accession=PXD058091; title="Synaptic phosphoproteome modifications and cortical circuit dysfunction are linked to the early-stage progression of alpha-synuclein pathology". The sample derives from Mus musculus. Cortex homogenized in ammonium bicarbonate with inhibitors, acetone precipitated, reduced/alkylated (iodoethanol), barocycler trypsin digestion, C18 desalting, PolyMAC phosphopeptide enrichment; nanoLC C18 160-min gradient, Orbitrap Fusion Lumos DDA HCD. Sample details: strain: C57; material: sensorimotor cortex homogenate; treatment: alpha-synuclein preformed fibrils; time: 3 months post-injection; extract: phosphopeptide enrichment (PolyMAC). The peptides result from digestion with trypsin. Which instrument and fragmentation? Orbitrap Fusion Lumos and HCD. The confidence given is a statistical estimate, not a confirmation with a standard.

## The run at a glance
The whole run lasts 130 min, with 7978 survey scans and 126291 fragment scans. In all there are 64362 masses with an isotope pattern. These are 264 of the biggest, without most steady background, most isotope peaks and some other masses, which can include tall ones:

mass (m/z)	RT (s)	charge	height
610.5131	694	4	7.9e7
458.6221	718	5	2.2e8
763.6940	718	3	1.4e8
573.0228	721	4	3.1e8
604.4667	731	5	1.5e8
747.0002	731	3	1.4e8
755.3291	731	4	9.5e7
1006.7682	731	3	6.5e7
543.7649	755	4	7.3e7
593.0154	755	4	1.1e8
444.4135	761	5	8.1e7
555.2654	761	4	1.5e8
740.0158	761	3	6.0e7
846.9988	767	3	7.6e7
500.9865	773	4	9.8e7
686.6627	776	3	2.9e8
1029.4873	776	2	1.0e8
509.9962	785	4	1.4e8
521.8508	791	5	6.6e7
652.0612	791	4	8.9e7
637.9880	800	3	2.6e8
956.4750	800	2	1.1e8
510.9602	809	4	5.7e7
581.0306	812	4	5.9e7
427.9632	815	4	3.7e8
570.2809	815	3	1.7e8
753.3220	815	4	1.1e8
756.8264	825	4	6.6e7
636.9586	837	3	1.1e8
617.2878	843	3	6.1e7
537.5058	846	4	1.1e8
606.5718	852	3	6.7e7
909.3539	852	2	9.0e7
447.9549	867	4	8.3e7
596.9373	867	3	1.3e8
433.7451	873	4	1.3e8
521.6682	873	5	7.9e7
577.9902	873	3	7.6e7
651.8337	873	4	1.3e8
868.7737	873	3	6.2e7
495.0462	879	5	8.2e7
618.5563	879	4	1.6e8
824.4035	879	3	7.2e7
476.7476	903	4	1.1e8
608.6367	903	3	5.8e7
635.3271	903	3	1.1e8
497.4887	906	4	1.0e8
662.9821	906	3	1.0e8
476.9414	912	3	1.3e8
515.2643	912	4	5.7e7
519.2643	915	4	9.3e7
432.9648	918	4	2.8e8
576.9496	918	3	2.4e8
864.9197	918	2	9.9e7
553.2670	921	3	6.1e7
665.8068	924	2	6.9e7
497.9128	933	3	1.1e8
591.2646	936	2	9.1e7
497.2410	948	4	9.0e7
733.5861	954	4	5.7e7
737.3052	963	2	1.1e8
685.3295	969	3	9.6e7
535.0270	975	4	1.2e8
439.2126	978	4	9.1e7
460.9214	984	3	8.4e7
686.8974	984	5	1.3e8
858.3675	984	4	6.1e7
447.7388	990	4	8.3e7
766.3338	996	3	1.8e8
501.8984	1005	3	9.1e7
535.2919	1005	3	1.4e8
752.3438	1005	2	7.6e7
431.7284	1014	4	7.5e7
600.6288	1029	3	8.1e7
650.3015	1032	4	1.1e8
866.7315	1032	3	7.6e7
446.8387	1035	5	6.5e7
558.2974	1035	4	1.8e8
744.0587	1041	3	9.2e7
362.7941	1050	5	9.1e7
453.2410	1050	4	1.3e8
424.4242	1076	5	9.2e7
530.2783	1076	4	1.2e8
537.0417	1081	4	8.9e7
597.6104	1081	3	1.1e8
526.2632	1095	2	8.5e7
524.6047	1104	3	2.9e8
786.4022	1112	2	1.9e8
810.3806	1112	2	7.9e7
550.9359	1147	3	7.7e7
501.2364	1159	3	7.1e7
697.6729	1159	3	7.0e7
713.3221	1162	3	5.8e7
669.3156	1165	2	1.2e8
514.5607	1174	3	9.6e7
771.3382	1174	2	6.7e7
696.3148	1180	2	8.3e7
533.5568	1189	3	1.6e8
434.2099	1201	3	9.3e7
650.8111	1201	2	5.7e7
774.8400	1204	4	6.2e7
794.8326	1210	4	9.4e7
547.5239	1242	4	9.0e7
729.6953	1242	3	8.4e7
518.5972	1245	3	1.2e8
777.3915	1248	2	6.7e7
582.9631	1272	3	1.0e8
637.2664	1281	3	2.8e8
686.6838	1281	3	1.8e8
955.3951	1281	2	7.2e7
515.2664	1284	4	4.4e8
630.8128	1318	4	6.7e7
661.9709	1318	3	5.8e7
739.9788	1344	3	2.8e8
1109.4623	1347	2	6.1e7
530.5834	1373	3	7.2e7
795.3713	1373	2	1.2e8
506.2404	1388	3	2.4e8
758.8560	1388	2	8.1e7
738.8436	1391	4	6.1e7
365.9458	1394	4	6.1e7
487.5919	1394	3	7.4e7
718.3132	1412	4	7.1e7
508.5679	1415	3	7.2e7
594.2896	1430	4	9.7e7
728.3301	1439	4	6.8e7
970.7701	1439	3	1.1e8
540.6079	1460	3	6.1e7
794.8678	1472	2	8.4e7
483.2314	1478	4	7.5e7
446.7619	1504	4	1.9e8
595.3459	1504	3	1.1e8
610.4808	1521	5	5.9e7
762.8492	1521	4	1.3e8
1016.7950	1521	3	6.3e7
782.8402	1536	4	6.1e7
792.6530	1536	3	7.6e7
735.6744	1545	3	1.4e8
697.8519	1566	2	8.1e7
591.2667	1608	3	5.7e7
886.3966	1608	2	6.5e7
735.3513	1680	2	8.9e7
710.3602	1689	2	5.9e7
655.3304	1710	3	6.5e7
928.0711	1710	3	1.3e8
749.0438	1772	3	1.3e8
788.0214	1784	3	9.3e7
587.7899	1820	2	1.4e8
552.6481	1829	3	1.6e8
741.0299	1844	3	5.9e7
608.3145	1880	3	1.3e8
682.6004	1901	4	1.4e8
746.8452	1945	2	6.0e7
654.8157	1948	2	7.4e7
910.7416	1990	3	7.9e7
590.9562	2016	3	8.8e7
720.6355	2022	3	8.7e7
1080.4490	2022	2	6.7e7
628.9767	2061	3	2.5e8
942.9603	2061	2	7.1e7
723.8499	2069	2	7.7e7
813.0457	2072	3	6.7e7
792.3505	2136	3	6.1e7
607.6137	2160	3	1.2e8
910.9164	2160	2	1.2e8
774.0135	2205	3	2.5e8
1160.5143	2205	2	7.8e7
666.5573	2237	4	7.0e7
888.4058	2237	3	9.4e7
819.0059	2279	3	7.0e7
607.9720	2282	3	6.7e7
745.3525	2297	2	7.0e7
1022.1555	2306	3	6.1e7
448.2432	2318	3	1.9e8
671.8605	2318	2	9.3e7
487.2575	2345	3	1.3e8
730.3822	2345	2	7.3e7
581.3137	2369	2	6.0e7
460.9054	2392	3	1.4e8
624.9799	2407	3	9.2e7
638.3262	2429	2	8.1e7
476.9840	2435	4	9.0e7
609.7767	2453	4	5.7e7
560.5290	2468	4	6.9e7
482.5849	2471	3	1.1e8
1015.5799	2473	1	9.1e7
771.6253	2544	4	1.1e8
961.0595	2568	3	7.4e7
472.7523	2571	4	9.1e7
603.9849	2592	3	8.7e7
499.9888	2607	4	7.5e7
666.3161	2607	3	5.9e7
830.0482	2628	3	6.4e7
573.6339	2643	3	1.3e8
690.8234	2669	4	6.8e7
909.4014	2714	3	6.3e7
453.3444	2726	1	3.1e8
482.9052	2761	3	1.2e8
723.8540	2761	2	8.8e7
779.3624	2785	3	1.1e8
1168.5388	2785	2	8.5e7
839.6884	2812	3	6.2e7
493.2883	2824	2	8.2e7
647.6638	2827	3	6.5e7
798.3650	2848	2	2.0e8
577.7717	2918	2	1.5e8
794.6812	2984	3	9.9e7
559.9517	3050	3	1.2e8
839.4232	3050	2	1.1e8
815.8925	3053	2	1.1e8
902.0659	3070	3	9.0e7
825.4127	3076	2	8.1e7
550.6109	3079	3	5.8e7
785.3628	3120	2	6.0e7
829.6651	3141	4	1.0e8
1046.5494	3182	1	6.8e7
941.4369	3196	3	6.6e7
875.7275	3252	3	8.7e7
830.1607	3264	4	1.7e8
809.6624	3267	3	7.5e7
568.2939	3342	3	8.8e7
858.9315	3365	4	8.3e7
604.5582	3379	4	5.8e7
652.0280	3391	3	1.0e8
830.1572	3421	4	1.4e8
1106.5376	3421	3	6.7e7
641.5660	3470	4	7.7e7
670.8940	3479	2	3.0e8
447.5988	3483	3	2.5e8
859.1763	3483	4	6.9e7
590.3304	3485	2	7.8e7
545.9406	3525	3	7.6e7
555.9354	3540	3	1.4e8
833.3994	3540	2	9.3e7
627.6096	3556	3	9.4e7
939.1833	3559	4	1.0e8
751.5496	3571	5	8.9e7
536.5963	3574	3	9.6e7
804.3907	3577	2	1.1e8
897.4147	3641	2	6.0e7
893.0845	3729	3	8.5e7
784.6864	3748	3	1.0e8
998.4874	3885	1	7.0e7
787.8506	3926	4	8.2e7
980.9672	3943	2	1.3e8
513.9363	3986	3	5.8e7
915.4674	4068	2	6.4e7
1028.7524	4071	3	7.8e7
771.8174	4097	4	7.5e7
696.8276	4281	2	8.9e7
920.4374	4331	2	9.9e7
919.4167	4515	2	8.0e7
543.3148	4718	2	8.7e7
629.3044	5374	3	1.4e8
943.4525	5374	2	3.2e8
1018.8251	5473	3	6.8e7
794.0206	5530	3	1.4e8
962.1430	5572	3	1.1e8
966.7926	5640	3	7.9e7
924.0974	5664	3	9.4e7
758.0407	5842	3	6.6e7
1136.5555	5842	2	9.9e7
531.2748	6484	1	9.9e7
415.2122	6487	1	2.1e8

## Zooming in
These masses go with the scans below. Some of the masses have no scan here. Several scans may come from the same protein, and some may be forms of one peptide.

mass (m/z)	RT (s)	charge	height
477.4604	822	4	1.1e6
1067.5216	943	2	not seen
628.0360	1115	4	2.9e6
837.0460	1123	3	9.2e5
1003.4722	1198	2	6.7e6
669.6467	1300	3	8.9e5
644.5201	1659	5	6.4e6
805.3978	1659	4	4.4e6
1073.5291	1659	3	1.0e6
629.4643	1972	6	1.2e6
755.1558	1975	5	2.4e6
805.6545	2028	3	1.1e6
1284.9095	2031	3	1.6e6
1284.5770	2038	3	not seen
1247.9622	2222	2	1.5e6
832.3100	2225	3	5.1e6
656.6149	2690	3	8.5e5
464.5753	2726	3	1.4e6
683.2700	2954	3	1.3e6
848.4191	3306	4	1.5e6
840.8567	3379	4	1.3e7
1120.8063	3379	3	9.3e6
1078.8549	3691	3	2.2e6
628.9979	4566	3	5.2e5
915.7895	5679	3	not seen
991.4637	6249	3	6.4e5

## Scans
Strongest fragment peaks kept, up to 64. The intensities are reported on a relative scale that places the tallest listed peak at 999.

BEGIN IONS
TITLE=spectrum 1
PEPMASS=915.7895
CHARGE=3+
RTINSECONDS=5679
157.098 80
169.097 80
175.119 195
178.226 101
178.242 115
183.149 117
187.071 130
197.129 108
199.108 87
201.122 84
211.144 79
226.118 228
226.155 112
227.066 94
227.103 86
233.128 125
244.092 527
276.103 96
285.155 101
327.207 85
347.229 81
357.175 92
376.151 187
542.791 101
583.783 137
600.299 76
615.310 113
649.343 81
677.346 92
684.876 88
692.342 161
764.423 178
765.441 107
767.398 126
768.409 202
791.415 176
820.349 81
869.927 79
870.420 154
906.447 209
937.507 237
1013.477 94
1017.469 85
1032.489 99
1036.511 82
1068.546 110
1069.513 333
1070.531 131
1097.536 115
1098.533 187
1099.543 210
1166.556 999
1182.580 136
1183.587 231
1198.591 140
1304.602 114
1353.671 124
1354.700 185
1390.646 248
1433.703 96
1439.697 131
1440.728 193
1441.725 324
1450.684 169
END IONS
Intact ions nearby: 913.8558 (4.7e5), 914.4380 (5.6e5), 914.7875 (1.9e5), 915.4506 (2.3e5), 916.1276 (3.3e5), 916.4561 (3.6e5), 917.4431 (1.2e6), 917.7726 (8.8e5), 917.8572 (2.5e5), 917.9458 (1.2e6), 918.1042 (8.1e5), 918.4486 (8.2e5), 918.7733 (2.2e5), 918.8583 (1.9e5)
Assignments:
- a(2), 183.149
- b(2), 211.144
- int. LGN, 285.155
- y(3), 347.229
- int. PYD, 376.151
- b(10)-H3PO4++, 542.791
- y(10)++, 583.783
- b(13)-H3PO4++, 684.876
- y(6), 692.342
- b(7)-H3PO4, 765.441
- y(7), 791.415
- y(8), 906.447
- b(9)-H3PO4, 937.507
- b(9)-H2O, 1017.469
- y(9), 1069.513
- y(10), 1166.556
- b(10), 1182.580
- y(13)-NH3, 1433.703
- y(13), 1450.684
Best hit: LPKS[Phospho]PPYTAFLGNLPYDVTEDSIK
Match probability: 0.95
Protein: Eukaryotic translation initiation factor 4B (Eif4b, Q8BGD9)

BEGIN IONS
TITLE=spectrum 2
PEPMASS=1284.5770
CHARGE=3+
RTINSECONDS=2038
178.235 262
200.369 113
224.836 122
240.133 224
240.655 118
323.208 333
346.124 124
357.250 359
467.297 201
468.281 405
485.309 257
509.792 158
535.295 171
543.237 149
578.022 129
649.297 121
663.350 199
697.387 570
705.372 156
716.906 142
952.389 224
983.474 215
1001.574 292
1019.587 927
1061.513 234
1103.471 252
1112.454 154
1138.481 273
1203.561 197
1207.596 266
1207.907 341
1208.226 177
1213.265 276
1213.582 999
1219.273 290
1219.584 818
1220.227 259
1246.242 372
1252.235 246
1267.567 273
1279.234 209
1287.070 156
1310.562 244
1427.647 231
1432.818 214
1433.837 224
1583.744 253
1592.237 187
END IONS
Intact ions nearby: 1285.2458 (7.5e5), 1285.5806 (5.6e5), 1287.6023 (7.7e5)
Assignments:
- int. KPP, 323.208
- b(3), 346.124
- y(3), 357.250
- y(4)-H2O, 467.297
- y(4)-NH3, 468.281
- y(4), 485.309
- b(5)-H3PO4, 543.237
- y(6), 697.387
- y(13)++, 716.906
- y(9)-H2O, 1001.574
- y(9), 1019.587
- y(21)-H3PO4++, 1207.596
- y(13), 1432.818
Best hit: ESEKS[Phospho]LENETLNKEEDC[Carbamidomethyl]HS[Phospho]PTSKPPKPDQPLK
Match probability: 0.45
Other possibilities: ESEKSLENET[Phospho]LNKEEDC[Carbamidomethyl]HS[Phospho]PTSKPPKPDQPLK 0.20; ES[Phospho]EKSLENETLNKEEDC[Carbamidomethyl]HS[Phospho]PTSKPPKPDQPLK 0.15
Too few site-determining ions to place the modification firmly.
Protein: Eukaryotic translation initiation factor 4B (Eif4b, Q8BGD9)

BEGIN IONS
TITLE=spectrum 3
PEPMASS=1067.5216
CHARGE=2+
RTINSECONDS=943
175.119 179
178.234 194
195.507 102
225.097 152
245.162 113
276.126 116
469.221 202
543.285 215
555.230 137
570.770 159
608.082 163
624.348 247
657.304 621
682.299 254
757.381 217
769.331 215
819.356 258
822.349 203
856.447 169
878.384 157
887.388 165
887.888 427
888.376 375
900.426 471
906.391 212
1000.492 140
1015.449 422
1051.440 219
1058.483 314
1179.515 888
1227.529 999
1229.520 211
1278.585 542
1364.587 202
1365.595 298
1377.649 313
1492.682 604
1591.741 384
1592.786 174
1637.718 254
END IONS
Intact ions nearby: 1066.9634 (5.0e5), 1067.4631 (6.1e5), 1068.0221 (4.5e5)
Assignments:
- y(1), 175.119
- b(5), 543.285
- b(6)-H2O, 624.348
- b(7), 757.381
- y(8), 822.349
- b(8), 856.447
- y(10), 1051.440
- y(12), 1179.515
- y(13), 1278.585
- y(14), 1377.649
- y(15), 1492.682
- y(16), 1591.741
Best hit: KDGNKVDVVGATQGQAGSC[Carbamidomethyl]SR
Match probability: 0.90
Protein: Eukaryotic translation initiation factor 4B (Eif4b, Q8BGD9)

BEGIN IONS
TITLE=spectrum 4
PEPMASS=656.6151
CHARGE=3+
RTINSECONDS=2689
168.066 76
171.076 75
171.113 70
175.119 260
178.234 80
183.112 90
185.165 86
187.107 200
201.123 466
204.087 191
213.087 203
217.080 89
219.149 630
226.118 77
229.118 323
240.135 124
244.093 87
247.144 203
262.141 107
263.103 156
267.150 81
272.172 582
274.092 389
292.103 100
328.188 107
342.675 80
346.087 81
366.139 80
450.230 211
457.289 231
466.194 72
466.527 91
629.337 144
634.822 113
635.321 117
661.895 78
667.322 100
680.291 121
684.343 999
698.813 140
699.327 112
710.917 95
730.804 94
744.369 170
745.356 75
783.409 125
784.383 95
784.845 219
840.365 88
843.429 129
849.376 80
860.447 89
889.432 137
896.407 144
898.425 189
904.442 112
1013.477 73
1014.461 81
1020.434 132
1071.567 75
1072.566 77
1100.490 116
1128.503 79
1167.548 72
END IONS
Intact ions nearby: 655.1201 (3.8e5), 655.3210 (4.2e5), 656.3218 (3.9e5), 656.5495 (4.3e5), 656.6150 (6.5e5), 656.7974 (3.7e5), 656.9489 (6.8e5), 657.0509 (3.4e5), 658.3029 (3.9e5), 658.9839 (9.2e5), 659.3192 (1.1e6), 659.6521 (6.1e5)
Assignments:
- y(1), 175.119
- a(2), 219.149
- b(2), 247.144
- y(6)++, 342.675
- int. DDD, 346.087
- y(4), 450.230
- y(6)-NH3, 667.322
- y(6), 684.343
- y(7), 783.409
Best hit: VFFDTDDDDDVPHSTSR
Match probability: 0.99
Protein: E3 ubiquitin-protein ligase Praja-1 (Pja1, O55176)

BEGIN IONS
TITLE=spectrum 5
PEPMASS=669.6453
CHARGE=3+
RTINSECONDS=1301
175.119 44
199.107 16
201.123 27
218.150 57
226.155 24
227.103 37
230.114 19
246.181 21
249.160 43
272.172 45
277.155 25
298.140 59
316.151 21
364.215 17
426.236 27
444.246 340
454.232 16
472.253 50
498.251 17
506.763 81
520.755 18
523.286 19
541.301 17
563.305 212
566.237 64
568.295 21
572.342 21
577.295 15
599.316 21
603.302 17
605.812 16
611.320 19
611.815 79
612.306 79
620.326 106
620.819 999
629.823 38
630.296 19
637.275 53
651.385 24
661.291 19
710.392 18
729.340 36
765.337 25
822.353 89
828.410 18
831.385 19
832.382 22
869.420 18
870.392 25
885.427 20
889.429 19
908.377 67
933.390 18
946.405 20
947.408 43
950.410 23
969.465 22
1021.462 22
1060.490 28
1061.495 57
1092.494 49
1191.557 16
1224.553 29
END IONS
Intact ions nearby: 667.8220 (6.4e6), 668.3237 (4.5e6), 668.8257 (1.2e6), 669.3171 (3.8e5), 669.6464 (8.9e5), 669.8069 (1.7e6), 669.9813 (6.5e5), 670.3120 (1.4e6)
Compared with scan 3, this peptide measures about 127.11 Da lighter. Shared peaks include scan 3's y(1) and y(8). Shifted by that mass: that scan's b(8) to 729.340 (b(7) here).
Assignments:
- y(1), 175.119
- y(5), 566.237
- y(6), 637.275
- b(7), 729.340
- y(7), 765.337
- y(8), 822.353
- b(8), 828.410
- b(9), 885.427
- y(9)-NH3, 933.390
- y(9), 950.410
Best hit: DGN[Deamidated]KVDVVGATQGQAGSC[Carbamidomethyl]SR
Match probability: 0.80
Protein: Eukaryotic translation initiation factor 4B (Eif4b, Q8BGD9), if the peptide is right

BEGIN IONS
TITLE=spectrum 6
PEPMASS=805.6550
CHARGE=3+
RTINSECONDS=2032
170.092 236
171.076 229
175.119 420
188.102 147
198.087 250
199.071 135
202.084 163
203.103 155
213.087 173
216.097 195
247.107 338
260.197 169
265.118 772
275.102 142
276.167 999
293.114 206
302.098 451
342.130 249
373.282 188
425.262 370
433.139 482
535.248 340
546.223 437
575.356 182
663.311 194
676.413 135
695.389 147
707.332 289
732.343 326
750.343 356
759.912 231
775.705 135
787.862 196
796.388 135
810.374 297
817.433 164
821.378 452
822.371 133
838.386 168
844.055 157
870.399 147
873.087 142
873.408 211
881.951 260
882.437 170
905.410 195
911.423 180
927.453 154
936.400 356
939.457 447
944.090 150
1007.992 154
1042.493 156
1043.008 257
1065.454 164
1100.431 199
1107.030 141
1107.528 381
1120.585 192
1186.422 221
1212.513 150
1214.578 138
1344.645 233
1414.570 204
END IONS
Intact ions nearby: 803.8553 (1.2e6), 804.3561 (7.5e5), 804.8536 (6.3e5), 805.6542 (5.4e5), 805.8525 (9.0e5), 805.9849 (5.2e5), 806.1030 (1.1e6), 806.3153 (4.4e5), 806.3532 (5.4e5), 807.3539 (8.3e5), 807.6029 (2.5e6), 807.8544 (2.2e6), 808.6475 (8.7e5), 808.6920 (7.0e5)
Assignments:
- y(1), 175.119
- a(2), 188.102
- b(2)-H2O, 198.087
- b(2)-NH3, 199.071
- b(2), 216.097
- y(2), 276.167
- int. PDE, 342.130
- y(5), 535.248
- y(6), 663.311
- y(7), 750.343
- y(8), 821.378
- y(9), 936.400
- y(10), 1065.454
- y(19)++, 1100.431
- b(10)-NH3, 1186.422
- y(11), 1212.513
- y(13), 1414.570
Best hit: QSPDEFC[Carbamidomethyl]HSDFEDASQGSDTR
Match probability: 0.99
Protein: BTB/POZ domain-containing protein KCTD16 (Kctd16, Q5DTY9)

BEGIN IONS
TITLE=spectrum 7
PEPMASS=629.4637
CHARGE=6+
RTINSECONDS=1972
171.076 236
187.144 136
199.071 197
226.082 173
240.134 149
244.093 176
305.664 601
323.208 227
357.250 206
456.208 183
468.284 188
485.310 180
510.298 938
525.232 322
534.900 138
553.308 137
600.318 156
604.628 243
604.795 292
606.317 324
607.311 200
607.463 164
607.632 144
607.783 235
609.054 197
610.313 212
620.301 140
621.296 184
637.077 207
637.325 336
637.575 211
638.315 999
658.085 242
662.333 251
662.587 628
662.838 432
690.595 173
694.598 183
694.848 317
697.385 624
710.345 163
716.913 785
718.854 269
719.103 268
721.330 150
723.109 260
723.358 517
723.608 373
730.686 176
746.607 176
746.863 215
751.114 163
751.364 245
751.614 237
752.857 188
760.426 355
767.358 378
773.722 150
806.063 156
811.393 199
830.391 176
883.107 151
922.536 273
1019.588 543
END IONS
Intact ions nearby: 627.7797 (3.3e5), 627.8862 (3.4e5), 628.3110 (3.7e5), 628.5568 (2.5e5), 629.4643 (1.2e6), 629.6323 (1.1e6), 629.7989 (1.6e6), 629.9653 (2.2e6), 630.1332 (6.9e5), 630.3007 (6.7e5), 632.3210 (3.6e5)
Assignments:
- b(2)-H3PO4, 199.071
- int. KPP, 323.208
- y(3), 357.250
- b(4)-H3PO4, 456.208
- y(4)-NH3, 468.284
- y(4), 485.310
- y(9)++, 510.298
- y(16)+++, 606.317
- y(6), 697.385
- y(13)++, 716.913
- y(19)+++, 730.686
- y(14)++, 760.426
- y(21)+++, 811.393
- y(8), 922.536
- y(9), 1019.588
Best hit: ES[Phospho]EKSLENETLNKEEDC[Carbamidomethyl]HSPTSKPPKPDQPLK
Match probability: 0.45
Other possibilities: ESEKS[Phospho]LENETLNKEEDC[Carbamidomethyl]HSPTSKPPKPDQPLK 0.35; ESEKSLENET[Phospho]LNKEEDC[Carbamidomethyl]HSPTSKPPKPDQPLK 0.05
Too few site-determining ions to place the modification firmly.
Protein: Eukaryotic translation initiation factor 4B (Eif4b, Q8BGD9)

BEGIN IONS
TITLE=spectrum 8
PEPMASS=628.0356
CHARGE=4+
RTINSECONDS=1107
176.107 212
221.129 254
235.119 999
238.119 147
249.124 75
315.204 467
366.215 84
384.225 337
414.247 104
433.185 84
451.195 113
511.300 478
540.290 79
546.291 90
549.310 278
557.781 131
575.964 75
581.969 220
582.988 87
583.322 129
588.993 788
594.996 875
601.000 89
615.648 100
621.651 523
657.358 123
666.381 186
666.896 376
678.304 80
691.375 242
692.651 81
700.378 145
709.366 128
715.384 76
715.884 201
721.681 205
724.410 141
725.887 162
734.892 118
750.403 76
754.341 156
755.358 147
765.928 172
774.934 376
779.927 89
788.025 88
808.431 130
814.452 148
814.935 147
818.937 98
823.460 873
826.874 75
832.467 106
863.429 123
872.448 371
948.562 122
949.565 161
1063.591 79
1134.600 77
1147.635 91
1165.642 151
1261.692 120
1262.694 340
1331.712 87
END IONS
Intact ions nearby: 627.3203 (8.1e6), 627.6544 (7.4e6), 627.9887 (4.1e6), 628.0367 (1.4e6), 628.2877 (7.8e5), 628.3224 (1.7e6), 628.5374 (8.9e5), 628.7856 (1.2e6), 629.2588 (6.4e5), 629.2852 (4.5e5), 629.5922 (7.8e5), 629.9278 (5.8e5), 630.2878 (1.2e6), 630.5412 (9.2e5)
Assignments:
- a(2), 221.129
- b(2), 249.124
- y(4), 414.247
- y(5), 511.300
- y(6), 678.304
- y(7)-H3PO4, 709.366
- y(20)+++, 754.341
- y(21)+++, 788.025
- y(8)-H3PO4, 808.431
Best hit: FTSVNHDAKEEC[Carbamidomethyl]GKVES[Phospho]PPAAR
Match probability: 0.90
Protein: E3 ubiquitin-protein ligase Praja-1 (Pja1, O55176)

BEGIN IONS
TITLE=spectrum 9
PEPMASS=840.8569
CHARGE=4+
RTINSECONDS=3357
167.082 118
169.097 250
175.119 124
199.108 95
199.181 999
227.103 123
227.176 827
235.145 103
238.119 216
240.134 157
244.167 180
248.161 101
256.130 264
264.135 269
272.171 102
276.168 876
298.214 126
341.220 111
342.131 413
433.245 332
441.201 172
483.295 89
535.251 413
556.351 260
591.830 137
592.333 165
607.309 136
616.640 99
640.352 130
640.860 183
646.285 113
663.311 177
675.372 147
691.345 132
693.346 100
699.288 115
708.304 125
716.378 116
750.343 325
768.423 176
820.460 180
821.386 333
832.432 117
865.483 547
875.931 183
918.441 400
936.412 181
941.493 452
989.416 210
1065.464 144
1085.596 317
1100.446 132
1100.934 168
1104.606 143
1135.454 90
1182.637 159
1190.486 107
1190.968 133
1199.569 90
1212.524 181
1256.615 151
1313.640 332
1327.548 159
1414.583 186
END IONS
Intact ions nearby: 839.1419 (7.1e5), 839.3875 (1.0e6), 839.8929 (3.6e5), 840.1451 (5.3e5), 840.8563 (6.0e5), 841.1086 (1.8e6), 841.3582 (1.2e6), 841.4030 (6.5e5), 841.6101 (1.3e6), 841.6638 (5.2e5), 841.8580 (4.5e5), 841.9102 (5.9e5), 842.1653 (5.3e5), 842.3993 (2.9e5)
Compared with scan 6, the neutral mass is about 945.46 Da heavier. Shared peaks include that scan's y(6), y(7), y(8), y(9), y(10), y(11), y(13) and y(19)++.
Assignments:
- y(1), 175.119
- a(2), 199.181
- b(2), 227.176
- y(2), 276.168
- b(3), 298.214
- int. PED, 342.131
- int. PEDV, 441.201
- y(5), 535.251
- y(6)-NH3, 646.285
- y(6), 663.311
- y(13)-NH3++, 699.288
- y(7), 750.343
- y(8), 821.386
- y(9), 936.412
- y(10), 1065.464
- y(19)++, 1100.446
- y(11), 1212.524
- y(12), 1327.548
- y(13), 1414.583
Best hit: LLAPEDVKQS[Phospho]PDEFC[Carbamidomethyl]HSDFEDASQGSDTR
Match probability: 0.99
Protein: BTB/POZ domain-containing protein KCTD16 (Kctd16, Q5DTY9)

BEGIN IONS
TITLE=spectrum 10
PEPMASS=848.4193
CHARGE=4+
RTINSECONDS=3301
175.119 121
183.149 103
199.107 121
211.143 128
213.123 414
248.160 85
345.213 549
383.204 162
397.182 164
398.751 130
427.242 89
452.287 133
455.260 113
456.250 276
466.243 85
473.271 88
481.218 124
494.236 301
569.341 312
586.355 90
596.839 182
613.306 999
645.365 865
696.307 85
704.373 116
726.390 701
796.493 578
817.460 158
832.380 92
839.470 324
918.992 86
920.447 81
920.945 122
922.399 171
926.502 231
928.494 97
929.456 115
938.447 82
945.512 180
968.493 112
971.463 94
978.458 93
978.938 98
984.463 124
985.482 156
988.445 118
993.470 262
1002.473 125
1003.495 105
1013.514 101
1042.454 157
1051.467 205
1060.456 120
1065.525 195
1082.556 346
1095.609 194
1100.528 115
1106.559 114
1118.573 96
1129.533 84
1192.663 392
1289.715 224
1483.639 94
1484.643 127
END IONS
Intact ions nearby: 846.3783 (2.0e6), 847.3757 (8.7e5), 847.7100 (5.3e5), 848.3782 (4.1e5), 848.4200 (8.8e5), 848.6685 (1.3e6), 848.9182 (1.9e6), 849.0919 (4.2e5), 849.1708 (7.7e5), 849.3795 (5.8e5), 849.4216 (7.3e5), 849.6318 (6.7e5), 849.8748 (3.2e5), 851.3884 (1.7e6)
Assignments:
- int. PL-CO, 183.149
- int. PT, 199.107
- int. PL, 211.143
- y(2), 248.160
- y(3), 345.213
- int. PGGGQ, 397.182
- y(7)++, 398.751
- b(5), 427.242
- int. QPLL, 452.287
- y(4)-H2O, 455.260
- y(4)-NH3, 456.250
- y(4), 473.271
- int. PPGGGQ, 494.236
- y(5), 586.355
- y(12)++, 596.839
- b(7), 613.306
- y(13)++, 645.365
- b(8), 726.390
- y(7), 796.493
- b(9), 839.470
- b(10), 926.502
- b(20)-H3PO4++, 938.447
- b(20)-NH3++, 978.938
- b(21)-H3PO4++, 1002.473
- b(21)-H2O++, 1042.454
- b(21)++, 1051.467
- b(12)-H3PO4, 1082.556
- y(11), 1095.609
- y(12), 1192.663
- y(13), 1289.715
Best hit: RGAAAADLLSSS[Phospho]PESQHGGTQPPGGGQPLLQPTK
Match probability: 0.60
Other possibilities: RGAAAADLLSS[Phospho]SPESQHGGTQPPGGGQPLLQPTK 0.20; RGAAAADLLSSSPES[Phospho]QHGGTQPPGGGQPLLQPTK 0.05
Too few site-determining ions to place the modification firmly.
Protein: Tyrosine-protein phosphatase non-receptor type 23 (Ptpn23, Q6PB44)

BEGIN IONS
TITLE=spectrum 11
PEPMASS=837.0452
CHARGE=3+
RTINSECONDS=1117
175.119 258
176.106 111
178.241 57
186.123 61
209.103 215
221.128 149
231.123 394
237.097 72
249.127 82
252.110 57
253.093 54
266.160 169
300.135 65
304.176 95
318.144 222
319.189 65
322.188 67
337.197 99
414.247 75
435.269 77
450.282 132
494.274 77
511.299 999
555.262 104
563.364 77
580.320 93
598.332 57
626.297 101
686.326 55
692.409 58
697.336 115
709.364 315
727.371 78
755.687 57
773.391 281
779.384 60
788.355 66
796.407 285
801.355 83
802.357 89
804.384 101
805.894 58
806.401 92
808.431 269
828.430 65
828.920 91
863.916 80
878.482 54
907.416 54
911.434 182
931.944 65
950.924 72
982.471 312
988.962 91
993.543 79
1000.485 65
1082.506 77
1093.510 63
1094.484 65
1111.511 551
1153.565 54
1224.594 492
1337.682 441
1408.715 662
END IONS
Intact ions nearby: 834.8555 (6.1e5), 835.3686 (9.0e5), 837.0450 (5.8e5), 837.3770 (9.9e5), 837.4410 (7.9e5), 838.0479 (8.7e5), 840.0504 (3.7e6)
Same neutral mass as scan 8, at another charge and at about the same time. The peaks in common include scan 8's b(2), y(4) and y(5).
Assignments:
- y(1), 175.119
- int. GK, 186.123
- a(2), 221.128
- b(2), 249.127
- int. NH, 252.110
- int. HD, 253.093
- b(3)-H2O, 318.144
- y(4), 414.247
- y(5)-NH3, 494.274
- y(5), 511.299
- y(6)-H3PO4, 580.320
- b(6), 686.326
- y(7)-H3PO4, 709.364
- b(7), 801.355
- b(14)++, 802.357
- precursor-H3PO4+++, 804.384
- y(15)-H3PO4++, 805.894
- y(15)-H3PO4++ isotope, 806.401
- y(8)-H3PO4, 808.431
- b(16)-H2O++, 907.416
- y(17)-H3PO4++, 931.944
- b(17)-H3PO4++, 950.924
- b(9)-H2O, 982.471
- y(18)-H3PO4++, 988.962
- y(10)-H3PO4, 993.543
- b(9), 1000.485
- b(10)-H2O, 1111.511
- y(11)-H3PO4, 1153.565
Best hit: FTSVNHDAKEEC[Carbamidomethyl]GKVES[Phospho]PPAAR
Match probability: 0.99
Protein: E3 ubiquitin-protein ligase Praja-1 (Pja1, O55176)

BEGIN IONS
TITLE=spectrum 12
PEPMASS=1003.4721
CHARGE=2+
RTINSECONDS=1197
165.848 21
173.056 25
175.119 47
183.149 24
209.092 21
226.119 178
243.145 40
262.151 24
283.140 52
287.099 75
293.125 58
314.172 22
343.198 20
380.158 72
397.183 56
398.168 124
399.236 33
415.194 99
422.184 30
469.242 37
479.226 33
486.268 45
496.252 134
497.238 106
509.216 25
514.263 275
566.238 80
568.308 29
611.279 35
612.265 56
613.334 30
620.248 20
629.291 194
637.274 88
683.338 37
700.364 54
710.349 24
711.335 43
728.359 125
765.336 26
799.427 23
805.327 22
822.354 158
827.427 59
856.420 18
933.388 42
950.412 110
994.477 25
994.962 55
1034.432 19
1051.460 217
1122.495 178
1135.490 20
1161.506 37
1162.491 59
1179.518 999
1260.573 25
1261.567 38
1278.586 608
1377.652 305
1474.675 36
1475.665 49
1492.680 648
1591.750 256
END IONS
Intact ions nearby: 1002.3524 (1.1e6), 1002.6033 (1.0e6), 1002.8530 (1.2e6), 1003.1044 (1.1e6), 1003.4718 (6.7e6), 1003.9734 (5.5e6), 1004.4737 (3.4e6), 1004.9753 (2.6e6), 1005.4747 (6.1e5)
Against scan 3, this peptide measures about 128.10 Da lighter. Shared peaks include scan 3's y(1), y(8), y(10), y(12), y(13), y(14), y(15) and y(16). Shifted by that mass: that scan's b(5) to 415.194 (b(4) here), b(7) to 629.291 (b(6) here), b(8) to 728.359 (b(7) here).
Assignments:
- b(2), 173.056
- y(1), 175.119
- int. NK, 243.145
- y(2), 262.151
- b(3), 287.099
- int. VDV, 314.172
- int. KVD, 343.198
- b(4)-H2O, 397.183
- b(4)-NH3, 398.168
- int. GNKV, 399.236
- b(4), 415.194
- y(3), 422.184
- b(10)-H2O++, 469.242
- a(5), 486.268
- b(5)-H2O, 496.252
- b(5)-NH3, 497.238
- y(4), 509.216
- b(5), 514.263
- y(5), 566.238
- b(6)-H2O, 611.279
- b(6)-NH3, 612.265
- y(6)-NH3, 620.248
- b(6), 629.291
- y(6), 637.274
- a(7), 700.364
- b(7)-H2O, 710.349
- b(7)-NH3, 711.335
- b(7), 728.359
- y(7), 765.336
- a(8), 799.427
- y(8)-NH3, 805.327
- y(8), 822.354
- b(8), 827.427
- y(9)-NH3, 933.388
- y(9), 950.412
- precursor-H2O++, 994.477
- precursor-NH3++, 994.962
- y(10)-NH3, 1034.432
- y(10), 1051.460
- y(11), 1122.495
- y(12)-H2O, 1161.506
- y(12)-NH3, 1162.491
- y(12), 1179.518
- y(13)-H2O, 1260.573
- y(13)-NH3, 1261.567
- y(13), 1278.586
- y(14), 1377.652
- y(15)-H2O, 1474.675
- y(15)-NH3, 1475.665
- y(15), 1492.680
- y(16), 1591.750
Best hit: DGNKVDVVGATQGQAGSC[Carbamidomethyl]SR
Match probability: 0.99
Protein: Eukaryotic translation initiation factor 4B (Eif4b, Q8BGD9)

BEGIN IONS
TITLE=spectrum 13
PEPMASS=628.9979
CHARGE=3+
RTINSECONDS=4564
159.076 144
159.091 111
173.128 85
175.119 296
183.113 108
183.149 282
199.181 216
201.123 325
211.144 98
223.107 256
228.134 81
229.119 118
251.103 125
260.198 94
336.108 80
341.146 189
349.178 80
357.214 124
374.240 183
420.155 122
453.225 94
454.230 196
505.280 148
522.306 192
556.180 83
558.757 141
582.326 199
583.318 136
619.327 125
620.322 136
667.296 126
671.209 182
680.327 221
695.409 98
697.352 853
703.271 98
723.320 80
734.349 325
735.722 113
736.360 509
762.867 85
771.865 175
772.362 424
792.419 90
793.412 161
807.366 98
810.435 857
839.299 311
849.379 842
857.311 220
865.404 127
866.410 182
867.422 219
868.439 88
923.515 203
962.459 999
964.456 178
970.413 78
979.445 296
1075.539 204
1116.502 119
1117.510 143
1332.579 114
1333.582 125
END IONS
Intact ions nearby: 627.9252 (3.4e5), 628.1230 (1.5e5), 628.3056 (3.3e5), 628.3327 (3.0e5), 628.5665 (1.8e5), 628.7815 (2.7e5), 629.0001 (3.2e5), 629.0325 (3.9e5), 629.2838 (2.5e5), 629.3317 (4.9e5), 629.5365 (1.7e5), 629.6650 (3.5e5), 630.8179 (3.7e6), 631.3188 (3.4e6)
Assignments:
- a(2), 201.123
- int. NI, 228.134
- b(2), 229.119
- y(2), 260.198
- int. PEN, 341.146
- b(6)++, 349.178
- b(3), 357.214
- y(3), 374.240
- int. PENI, 454.230
- y(4), 505.280
- b(5), 583.318
- y(5), 619.327
- b(6)-NH3, 680.327
- b(6), 697.352
- y(6), 734.349
- b(7)-H2O, 792.419
- b(7)-NH3, 793.412
- b(7), 810.435
- y(7), 849.379
- b(8), 923.515
- y(8), 962.459
- y(9), 1075.539
Best hit: DLKPENILLDDNMNIK
Match probability: 0.99
Protein: Phosphorylase b kinase gamma catalytic chain, skeletal muscle/heart isoform (Phkg1, P07934)

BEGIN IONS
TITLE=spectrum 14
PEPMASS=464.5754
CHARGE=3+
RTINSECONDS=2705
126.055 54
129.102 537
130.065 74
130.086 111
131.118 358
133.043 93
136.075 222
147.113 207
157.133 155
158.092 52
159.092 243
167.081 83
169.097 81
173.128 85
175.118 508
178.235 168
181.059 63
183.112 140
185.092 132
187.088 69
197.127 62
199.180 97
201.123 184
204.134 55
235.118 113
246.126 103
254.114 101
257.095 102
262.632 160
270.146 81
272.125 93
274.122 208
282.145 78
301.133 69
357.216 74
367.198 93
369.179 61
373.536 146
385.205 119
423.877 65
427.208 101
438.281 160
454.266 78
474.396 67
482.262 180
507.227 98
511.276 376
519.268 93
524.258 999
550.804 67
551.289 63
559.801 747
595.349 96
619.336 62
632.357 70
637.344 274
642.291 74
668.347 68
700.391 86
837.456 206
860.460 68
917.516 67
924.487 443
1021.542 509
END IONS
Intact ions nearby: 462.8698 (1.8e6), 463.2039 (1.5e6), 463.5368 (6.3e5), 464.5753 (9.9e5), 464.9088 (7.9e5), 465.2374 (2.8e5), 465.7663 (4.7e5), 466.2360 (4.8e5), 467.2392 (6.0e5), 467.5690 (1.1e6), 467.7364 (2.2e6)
Assignments:
- immonium C(cam), 133.043
- y(1)-NH3, 158.092
- int. PS-H2O, 167.081
- int. SL-CO, 173.128
- y(1), 175.118
- int. SL-H2O, 183.112
- int. PS, 185.092
- int. SL, 201.123
- int. PH, 235.118
- a(2), 246.126
- int. PSS-H2O, 254.114
- y(4)++, 262.632
- int. PSS, 272.125
- b(2), 274.122
- int. PPS, 282.145
- y(6)-NH3++, 367.198
- int. PPSS, 369.179
- y(10)+++, 373.536
- int. PSSL, 385.205
- y(3), 427.208
- int. PPSSL, 482.262
- y(4)-NH3, 507.227
- y(9)++, 511.276
- y(4), 524.258
- y(10)-NH3++, 551.289
- y(10)++, 559.801
- int. PPSSLL, 595.349
- y(5)-H2O, 619.336
- y(5), 637.344
- b(6), 642.291
- y(7), 837.456
- y(8), 924.487
- y(9), 1021.542
Best hit: IC[Carbamidomethyl]PPSSLLPHDR
Match probability: 0.99
Protein: BTB/POZ domain-containing protein KCTD16 (Kctd16, Q5DTY9)

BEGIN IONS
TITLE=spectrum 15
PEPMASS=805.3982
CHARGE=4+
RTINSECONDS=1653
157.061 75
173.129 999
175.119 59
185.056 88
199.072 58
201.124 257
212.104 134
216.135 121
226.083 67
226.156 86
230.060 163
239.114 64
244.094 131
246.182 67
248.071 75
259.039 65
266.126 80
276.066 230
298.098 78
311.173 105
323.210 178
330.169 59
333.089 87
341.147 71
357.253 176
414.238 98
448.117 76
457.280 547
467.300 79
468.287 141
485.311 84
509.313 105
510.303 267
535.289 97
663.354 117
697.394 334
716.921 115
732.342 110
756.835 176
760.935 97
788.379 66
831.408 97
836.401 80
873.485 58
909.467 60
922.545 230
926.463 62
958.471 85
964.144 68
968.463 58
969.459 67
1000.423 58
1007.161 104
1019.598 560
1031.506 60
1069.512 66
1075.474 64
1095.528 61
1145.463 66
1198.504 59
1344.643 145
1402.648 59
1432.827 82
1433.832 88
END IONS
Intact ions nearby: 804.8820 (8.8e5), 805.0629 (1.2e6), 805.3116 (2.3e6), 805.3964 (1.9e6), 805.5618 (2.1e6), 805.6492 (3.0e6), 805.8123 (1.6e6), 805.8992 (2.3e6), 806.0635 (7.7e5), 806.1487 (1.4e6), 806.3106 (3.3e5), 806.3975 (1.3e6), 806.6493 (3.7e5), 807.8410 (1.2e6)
Assignments:
- a(2), 173.129
- b(2), 201.124
- int. SK, 216.135
- int. EN-H2O, 226.083
- int. KP, 226.156
- int. EN, 244.094
- int. DC[Carbamidomethyl]-CO, 248.071
- int. DC[Carbamidomethyl], 276.066
- int. C[Carbamidomethyl]H, 298.098
- int. KPP, 323.210
- b(3), 330.169
- int. PDQ, 341.147
- y(3), 357.253
- int. PTSK, 414.238
- int. TLNK, 457.280
- y(4)-H2O, 467.300
- y(4)-NH3, 468.287
- y(4), 485.311
- y(9)++, 510.303
- int. PPKPD, 535.289
- int. PPKPDQ, 663.354
- y(6), 697.394
- y(13)++, 716.921
- y(8), 922.545
- y(9), 1019.598
- y(19)++, 1095.528
- b(12), 1402.648
- y(13), 1432.827
- y(13) isotope, 1433.832
Best hit: SLENETLNKEEDC[Carbamidomethyl]HSPTSKPPKPDQPLK
Match probability: 0.90
Protein: Eukaryotic translation initiation factor 4B (Eif4b, Q8BGD9)

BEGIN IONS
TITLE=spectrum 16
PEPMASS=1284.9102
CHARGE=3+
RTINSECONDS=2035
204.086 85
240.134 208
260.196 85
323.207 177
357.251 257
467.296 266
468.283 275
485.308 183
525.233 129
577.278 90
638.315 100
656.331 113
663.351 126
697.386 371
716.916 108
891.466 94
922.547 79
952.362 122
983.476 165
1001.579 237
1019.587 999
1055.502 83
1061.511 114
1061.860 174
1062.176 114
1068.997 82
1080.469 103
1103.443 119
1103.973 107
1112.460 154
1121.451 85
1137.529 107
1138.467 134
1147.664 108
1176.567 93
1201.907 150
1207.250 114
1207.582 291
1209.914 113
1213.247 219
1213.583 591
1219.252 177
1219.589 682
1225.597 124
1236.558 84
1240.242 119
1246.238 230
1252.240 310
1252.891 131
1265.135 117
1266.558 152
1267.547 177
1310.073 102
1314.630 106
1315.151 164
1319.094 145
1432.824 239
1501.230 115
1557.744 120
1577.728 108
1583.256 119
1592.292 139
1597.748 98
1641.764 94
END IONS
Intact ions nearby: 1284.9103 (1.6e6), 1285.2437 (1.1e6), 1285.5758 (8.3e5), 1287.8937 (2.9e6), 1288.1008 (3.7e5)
Assignments:
- y(2), 260.196
- int. KPP, 323.207
- y(3), 357.251
- y(4)-H2O, 467.296
- y(4)-NH3, 468.283
- y(4), 485.308
- b(6)-H3PO4, 656.331
- y(6), 697.386
- y(13)++, 716.916
- y(8), 922.547
- y(9)-H2O, 1001.579
- y(9), 1019.587
- y(10), 1147.664
- y(21)-H3PO4++, 1207.582
- y(13), 1432.824
- b(27)-H3PO4++, 1577.728
- y(27)-NH3++, 1597.748
Best hit: ESEKS[Phospho]LENETLNKEEDC[Carbamidomethyl]HS[Phospho]PTSKPPKPDQPLK selected as M+1
Match probability: 0.40
Other possibilities: ES[Phospho]EKSLENETLNKEEDC[Carbamidomethyl]HS[Phospho]PTSKPPKPDQPLK selected as M+1 0.35; ESEKSLENET[Phospho]LNKEEDC[Carbamidomethyl]HS[Phospho]PTSKPPKPDQPLK selected as M+1 0.05
Too few site-determining ions to place the modification firmly.
Protein: Eukaryotic translation initiation factor 4B (Eif4b, Q8BGD9), if the peptide is right

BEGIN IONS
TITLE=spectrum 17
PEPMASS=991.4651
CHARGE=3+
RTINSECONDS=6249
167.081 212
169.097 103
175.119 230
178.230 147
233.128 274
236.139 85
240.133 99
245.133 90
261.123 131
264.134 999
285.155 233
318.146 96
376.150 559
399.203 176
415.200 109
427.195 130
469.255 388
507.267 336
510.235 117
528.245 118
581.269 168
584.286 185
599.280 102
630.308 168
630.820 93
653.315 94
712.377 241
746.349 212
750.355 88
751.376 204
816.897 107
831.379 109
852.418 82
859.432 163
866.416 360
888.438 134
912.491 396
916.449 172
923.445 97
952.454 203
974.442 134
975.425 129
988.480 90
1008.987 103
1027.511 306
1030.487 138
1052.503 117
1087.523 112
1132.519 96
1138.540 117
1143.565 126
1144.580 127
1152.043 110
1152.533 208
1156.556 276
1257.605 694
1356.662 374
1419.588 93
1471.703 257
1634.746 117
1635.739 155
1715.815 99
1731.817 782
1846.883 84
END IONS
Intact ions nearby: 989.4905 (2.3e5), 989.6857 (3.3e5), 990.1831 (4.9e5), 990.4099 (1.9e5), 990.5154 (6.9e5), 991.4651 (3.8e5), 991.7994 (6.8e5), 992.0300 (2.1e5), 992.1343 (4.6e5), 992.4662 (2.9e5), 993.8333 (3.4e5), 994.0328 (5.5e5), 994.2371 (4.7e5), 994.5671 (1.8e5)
Assignments:
- b(2)-H3PO4, 167.081
- y(1), 175.119
- int. PY-CO, 233.128
- int. PY, 261.123
- b(3)-H3PO4, 264.134
- int. LGN, 285.155
- int. PYD, 376.150
- b(4)-H3PO4, 427.195
- y(3), 469.255
- b(5)-H3PO4, 528.245
- y(4), 584.286
- b(6)-H3PO4, 599.280
- y(5), 712.377
- b(7)-H3PO4, 746.349
- b(8)-H3PO4, 859.432
- y(14)++, 866.416
- y(7), 912.491
- b(9)-H3PO4, 916.449
- y(8), 1027.511
- b(10)-H3PO4, 1030.487
- y(9)-H2O, 1138.540
- b(11)-H3PO4, 1143.565
- y(9), 1156.556
- y(10), 1257.605
- y(11), 1356.662
- y(12), 1471.703
- y(13), 1634.746
- y(13) isotope, 1635.739
- y(14), 1731.817
Best hit: S[Phospho]PPYTAFLGNLPYDVTEDSIKDFFR
Match probability: 0.98
Protein: Eukaryotic translation initiation factor 4B (Eif4b, Q8BGD9)

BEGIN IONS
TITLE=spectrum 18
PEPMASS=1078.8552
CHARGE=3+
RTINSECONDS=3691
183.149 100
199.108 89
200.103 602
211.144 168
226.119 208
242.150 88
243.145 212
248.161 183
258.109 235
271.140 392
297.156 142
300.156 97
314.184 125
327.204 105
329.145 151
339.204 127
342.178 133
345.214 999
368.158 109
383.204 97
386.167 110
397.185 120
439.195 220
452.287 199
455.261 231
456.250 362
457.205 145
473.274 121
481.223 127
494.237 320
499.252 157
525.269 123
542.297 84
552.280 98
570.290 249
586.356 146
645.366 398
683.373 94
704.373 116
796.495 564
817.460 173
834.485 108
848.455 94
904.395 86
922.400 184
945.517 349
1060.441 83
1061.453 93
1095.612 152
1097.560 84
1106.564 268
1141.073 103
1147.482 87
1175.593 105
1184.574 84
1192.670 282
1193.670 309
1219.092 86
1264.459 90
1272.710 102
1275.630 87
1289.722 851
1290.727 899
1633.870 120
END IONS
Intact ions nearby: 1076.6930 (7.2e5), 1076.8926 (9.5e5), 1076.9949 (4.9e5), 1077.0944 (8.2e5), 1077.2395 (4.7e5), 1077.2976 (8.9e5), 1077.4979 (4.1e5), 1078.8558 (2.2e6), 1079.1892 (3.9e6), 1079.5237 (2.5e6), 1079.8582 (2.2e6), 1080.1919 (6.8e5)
Assignments:
- int. PL-CO, 183.149
- int. PT, 199.108
- b(3), 200.103
- int. PL, 211.144
- int. QP, 226.119
- int. LQ, 242.150
- a(4), 243.145
- y(2), 248.161
- int. AAD, 258.109
- b(4), 271.140
- int. ADL, 300.156
- a(5), 314.184
- y(3)-H2O, 327.204
- int. AAAD, 329.145
- int. QPL, 339.204
- b(5), 342.178
- y(3), 345.214
- int. PGGGQ, 397.185
- b(6)-H2O, 439.195
- int. QPLL, 452.287
- y(4)-H2O, 455.261
- y(4)-NH3, 456.250
- b(6), 457.205
- y(4), 473.274
- int. PPGGGQ, 494.237
- a(7), 542.297
- b(7)-H2O, 552.280
- b(7), 570.290
- y(5), 586.356
- y(13)++, 645.366
- b(8), 683.373
- y(7), 796.495
- y(11), 1095.612
- b(25)-NH3++, 1147.482
- y(12), 1192.670
- y(12) isotope, 1193.670
- y(13), 1289.722
- y(13) isotope, 1290.727
Best hit: GAAAADLLSSS[Phospho]PESQHGGTQPPGGGQPLLQPTK
Match probability: 0.40
Other possibilities: GAAAADLLSS[Phospho]SPESQHGGTQPPGGGQPLLQPTK 0.15; GAAAADLLSSSPES[Phospho]QHGGTQPPGGGQPLLQPTK 0.15; GAAAADLLS[Phospho]SSPESQHGGTQPPGGGQPLLQPTK 0.10
Too few site-determining ions to place the modification firmly.
Protein: Tyrosine-protein phosphatase non-receptor type 23 (Ptpn23, Q6PB44), if the peptide is right

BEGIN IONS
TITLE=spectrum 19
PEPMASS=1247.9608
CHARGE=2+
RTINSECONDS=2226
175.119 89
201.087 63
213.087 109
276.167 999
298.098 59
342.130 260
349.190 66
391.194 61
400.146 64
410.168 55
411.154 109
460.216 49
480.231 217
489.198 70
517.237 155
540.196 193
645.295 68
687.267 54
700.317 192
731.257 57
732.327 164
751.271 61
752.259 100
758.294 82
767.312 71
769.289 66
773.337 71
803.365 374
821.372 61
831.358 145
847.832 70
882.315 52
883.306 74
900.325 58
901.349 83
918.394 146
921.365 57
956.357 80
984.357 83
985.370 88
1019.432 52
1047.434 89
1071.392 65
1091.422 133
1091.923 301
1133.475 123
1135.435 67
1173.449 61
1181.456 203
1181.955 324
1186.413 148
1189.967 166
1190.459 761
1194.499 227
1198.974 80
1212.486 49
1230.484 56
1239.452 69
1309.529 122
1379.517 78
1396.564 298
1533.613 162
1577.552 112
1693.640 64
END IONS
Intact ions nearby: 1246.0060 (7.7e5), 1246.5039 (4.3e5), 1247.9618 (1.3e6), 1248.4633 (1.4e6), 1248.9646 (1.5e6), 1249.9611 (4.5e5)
Relative to scan 6, the neutral mass is about 79.96 Da heavier. Recurring here: that scan's y(1) and y(2). Shifted by that mass: that scan's y(8) to 901.349.
Assignments:
- y(1), 175.119
- int. PD, 213.087
- y(2), 276.167
- int. C[Carbamidomethyl]H, 298.098
- int. PDE, 342.130
- y(3), 391.194
- b(4)-H2O, 410.168
- b(4)-NH3, 411.154
- y(4)-H3PO4, 460.216
- int. PDEF, 489.198
- y(5)-H3PO4, 517.237
- b(5)-NH3, 540.196
- y(6)-H3PO4, 645.295
- b(6)-NH3, 687.267
- y(7)-H3PO4, 732.327
- y(14)-H3PO4++, 767.312
- y(8)-H3PO4, 803.365
- y(8), 901.349
- y(9)-H3PO4, 918.394
- b(8)-NH3, 984.357
- y(17)-H3PO4++, 985.370
- y(10)-H3PO4, 1047.434
- b(9)-NH3, 1071.392
- y(19)-H3PO4++, 1091.422
- y(19)-H3PO4++ isotope, 1091.923
- b(10)-NH3, 1186.413
- y(11)-H3PO4, 1194.499
- precursor-H3PO4++, 1198.974
- precursor-NH3++, 1239.452
- y(12)-H3PO4, 1309.529
- y(13)-H3PO4, 1396.564
- y(14)-H3PO4, 1533.613
- b(13)-NH3, 1577.552
- y(15)-H3PO4, 1693.640
Best hit: QSPDEFC[Carbamidomethyl]HSDFEDASQGS[Phospho]DTR
Match probability: 0.99
Protein: BTB/POZ domain-containing protein KCTD16 (Kctd16, Q5DTY9)

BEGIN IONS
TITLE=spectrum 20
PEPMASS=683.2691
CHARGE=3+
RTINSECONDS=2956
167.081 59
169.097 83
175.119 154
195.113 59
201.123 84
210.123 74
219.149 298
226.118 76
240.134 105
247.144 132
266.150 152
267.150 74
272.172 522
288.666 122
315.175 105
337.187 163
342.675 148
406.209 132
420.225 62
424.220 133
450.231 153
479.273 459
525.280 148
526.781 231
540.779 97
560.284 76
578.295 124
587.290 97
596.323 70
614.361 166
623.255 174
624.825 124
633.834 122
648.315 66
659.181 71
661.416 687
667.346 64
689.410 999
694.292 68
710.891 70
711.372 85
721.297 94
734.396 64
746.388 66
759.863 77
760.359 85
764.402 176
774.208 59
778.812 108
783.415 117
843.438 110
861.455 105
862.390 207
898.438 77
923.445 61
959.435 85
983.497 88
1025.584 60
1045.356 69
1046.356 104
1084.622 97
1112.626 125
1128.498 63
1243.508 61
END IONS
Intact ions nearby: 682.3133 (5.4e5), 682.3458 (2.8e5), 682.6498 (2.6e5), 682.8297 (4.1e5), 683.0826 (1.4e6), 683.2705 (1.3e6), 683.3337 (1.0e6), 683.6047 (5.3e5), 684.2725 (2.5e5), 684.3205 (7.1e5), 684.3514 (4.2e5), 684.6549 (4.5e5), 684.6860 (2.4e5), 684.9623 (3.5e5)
Against scan 4, the neutral mass is about 79.96 Da heavier. Shared peaks include that scan's b(2), y(1), y(4), y(6)++ and y(7).
Assignments:
- y(1), 175.119
- a(2), 219.149
- b(2), 247.144
- y(6)++, 342.675
- y(4), 450.231
- y(5), 587.290
- y(13)-H3PO4++, 721.297
- y(14)-H3PO4++, 778.812
- y(7), 783.415
- y(8), 898.438
- y(10), 1128.498
- y(11), 1243.508
Best hit: VFFDT[Phospho]DDDDDVPHSTSR
Match probability: 0.99
Protein: E3 ubiquitin-protein ligase Praja-1 (Pja1, O55176)

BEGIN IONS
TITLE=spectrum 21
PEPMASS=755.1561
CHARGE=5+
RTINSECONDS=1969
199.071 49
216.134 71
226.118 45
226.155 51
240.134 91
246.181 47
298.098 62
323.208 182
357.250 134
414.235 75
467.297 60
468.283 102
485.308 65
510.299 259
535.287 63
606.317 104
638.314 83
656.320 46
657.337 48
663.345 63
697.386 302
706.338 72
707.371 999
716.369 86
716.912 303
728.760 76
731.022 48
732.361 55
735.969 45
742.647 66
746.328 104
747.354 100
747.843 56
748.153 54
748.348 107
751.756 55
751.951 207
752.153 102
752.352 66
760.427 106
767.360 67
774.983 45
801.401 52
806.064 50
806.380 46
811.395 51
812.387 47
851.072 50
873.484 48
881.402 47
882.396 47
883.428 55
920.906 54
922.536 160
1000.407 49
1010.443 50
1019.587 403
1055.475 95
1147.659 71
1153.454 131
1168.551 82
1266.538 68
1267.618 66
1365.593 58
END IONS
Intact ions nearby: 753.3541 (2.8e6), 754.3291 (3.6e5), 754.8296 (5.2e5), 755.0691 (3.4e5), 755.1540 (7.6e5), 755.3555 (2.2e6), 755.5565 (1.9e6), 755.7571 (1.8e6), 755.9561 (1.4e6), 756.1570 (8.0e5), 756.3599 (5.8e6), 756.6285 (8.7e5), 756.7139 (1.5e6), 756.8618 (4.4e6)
Assignments:
- b(2)-H2O, 199.071
- int. KPP, 323.208
- y(3), 357.250
- int. PTSK, 414.235
- y(4)-H2O, 467.297
- y(4)-NH3, 468.283
- y(4), 485.308
- y(9)++, 510.299
- int. PPKPD, 535.287
- y(16)+++, 606.317
- b(6)-H3PO4, 656.320
- int. PPKPDQ, 663.345
- y(6), 697.386
- y(13)++, 716.912
- y(14)++, 760.427
- y(21)+++, 811.395
- y(8), 922.536
- y(9), 1019.587
Best hit: ESEKS[Phospho]LENETLNKEEDC[Carbamidomethyl]HSPTSKPPKPDQPLK
Match probability: 0.40
Other possibilities: ES[Phospho]EKSLENETLNKEEDC[Carbamidomethyl]HSPTSKPPKPDQPLK 0.35; ESEKSLENET[Phospho]LNKEEDC[Carbamidomethyl]HSPTSKPPKPDQPLK 0.10
Too few site-determining ions to place the modification firmly.
Protein: Eukaryotic translation initiation factor 4B (Eif4b, Q8BGD9)

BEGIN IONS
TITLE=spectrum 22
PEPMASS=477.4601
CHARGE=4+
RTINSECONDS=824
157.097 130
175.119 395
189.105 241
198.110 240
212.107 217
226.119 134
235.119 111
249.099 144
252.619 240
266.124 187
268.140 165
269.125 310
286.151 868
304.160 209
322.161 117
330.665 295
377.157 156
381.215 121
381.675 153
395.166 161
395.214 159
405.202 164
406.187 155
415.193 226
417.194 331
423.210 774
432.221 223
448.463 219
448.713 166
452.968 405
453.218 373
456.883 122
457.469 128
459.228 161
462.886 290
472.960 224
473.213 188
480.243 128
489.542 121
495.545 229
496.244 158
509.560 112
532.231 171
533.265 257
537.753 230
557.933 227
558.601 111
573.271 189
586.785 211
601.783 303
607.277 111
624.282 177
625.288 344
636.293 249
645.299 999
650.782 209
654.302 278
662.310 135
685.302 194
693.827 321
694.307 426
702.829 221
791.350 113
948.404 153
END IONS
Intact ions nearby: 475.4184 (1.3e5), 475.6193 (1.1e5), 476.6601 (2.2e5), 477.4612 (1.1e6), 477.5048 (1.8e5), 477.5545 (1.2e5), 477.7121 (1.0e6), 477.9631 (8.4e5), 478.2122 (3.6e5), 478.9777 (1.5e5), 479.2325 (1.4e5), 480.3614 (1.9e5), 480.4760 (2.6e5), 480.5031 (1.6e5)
Assignments:
- y(1), 175.119
- b(3)++, 212.107
- int. HP, 235.119
- b(2)-H2O, 268.140
- b(2)-NH3, 269.125
- b(2), 286.151
- y(2), 304.160
- a(3), 395.214
- b(3)-H2O, 405.202
- b(3)-NH3, 406.187
- y(3)-NH3, 415.193
- b(3), 423.210
- y(3), 432.221
- precursor-H3PO4++++, 452.968
- precursor-H3PO4++++ isotope, 453.218
- precursor-H2O++++, 472.960
- precursor-H2O++++ isotope, 473.213
- y(11)+++, 495.545
- y(4), 533.265
- y(9)-H3PO4++, 601.783
- y(10)-H3PO4++, 645.299
- y(9)++, 650.782
- y(5), 662.310
- y(11)-H3PO4++, 693.827
- y(6), 791.350
Best hit: ERHPSWRS[Phospho]EETQER
Match probability: 0.90
Other possibilities: ERHPS[Phospho]WRSEETQER 0.10
Too few site-determining ions to place the modification firmly.
Protein: Eukaryotic translation initiation factor 4B (Eif4b, Q8BGD9)
Probably co-isolated: HQEHKGEIDAHEDSFK/4 at m/z 477.47, with b(2) 266.124, y(3) 381.215, b(3) 395.166, y(4) 496.244, y(8) 948.404

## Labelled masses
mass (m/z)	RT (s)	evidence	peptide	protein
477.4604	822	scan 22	ERHPSWRS[Phospho]EETQER (site uncertain)	Eif4b
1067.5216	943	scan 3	KDGNKVDVVGATQGQAGSC[Carbamidomethyl]SR	Eif4b
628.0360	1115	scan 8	FTSVNHDAKEEC[Carbamidomethyl]GKVES[Phospho]PPAAR	Pja1
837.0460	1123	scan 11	FTSVNHDAKEEC[Carbamidomethyl]GKVES[Phospho]PPAAR	Pja1
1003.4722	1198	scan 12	DGNKVDVVGATQGQAGSC[Carbamidomethyl]SR	Eif4b
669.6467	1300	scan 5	DGN[Deamidated]KVDVVGATQGQAGSC[Carbamidomethyl]SR (uncertain)	Eif4b, if the peptide is right
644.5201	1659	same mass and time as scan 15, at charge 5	SLENETLNKEEDC[Carbamidomethyl]HSPTSKPPKPDQPLK	Eif4b
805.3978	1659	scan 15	SLENETLNKEEDC[Carbamidomethyl]HSPTSKPPKPDQPLK	Eif4b
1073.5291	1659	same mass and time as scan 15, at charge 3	SLENETLNKEEDC[Carbamidomethyl]HSPTSKPPKPDQPLK	Eif4b
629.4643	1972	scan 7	ES[Phospho]EKSLENETLNKEEDC[Carbamidomethyl]HSPTSKPPKPDQPLK (site uncertain)	Eif4b
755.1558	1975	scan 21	ESEKS[Phospho]LENETLNKEEDC[Carbamidomethyl]HSPTSKPPKPDQPLK (site uncertain)	Eif4b
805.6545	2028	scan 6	QSPDEFC[Carbamidomethyl]HSDFEDASQGSDTR	Kctd16
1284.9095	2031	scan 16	ESEKS[Phospho]LENETLNKEEDC[Carbamidomethyl]HS[Phospho]PTSKPPKPDQPLK selected as M+1 (only a guess)	Eif4b, if the peptide is right
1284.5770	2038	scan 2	ESEKS[Phospho]LENETLNKEEDC[Carbamidomethyl]HS[Phospho]PTSKPPKPDQPLK (site uncertain)	Eif4b
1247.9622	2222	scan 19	QSPDEFC[Carbamidomethyl]HSDFEDASQGS[Phospho]DTR	Kctd16
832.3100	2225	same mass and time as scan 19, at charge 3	QSPDEFC[Carbamidomethyl]HSDFEDASQGS[Phospho]DTR	Kctd16
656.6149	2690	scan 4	VFFDTDDDDDVPHSTSR	Pja1
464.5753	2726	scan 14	IC[Carbamidomethyl]PPSSLLPHDR	Kctd16
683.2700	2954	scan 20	VFFDT[Phospho]DDDDDVPHSTSR	Pja1
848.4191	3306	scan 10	RGAAAADLLSSS[Phospho]PESQHGGTQPPGGGQPLLQPTK (site uncertain)	Ptpn23
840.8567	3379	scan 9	LLAPEDVKQS[Phospho]PDEFC[Carbamidomethyl]HSDFEDASQGSDTR	Kctd16
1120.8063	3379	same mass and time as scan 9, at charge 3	LLAPEDVKQS[Phospho]PDEFC[Carbamidomethyl]HSDFEDASQGSDTR	Kctd16
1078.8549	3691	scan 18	GAAAADLLSSS[Phospho]PESQHGGTQPPGGGQPLLQPTK (only a guess)	Ptpn23, if the peptide is right
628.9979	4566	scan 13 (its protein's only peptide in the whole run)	DLKPENILLDDNMNIK	Phkg1 (rests on one peptide)
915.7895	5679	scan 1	LPKS[Phospho]PPYTAFLGNLPYDVTEDSIK	Eif4b
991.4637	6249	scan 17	S[Phospho]PPYTAFLGNLPYDVTEDSIKDFFR	Eif4b

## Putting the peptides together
- Scans 1, 2, 3, 7, 12, 15, 17, 21 and 22: 7 peptides of Eukaryotic translation initiation factor 4B (Eif4b, Q8BGD9). These scans cover residues 90-117, 402-415, 441-472 and 525-545 of its 611 residues. Scans 5 and 16 may belong here too.
- Scans 4, 8, 11 and 20: 2 peptides of E3 ubiquitin-protein ligase Praja-1 (Pja1, O55176). These scans cover residues 121-142 and 227-243 of its 578 residues.
- Scans 6, 9, 14 and 19: 3 peptides of BTB/POZ domain-containing protein KCTD16 (Kctd16, Q5DTY9). These scans cover residues 121-161 of its 427 residues.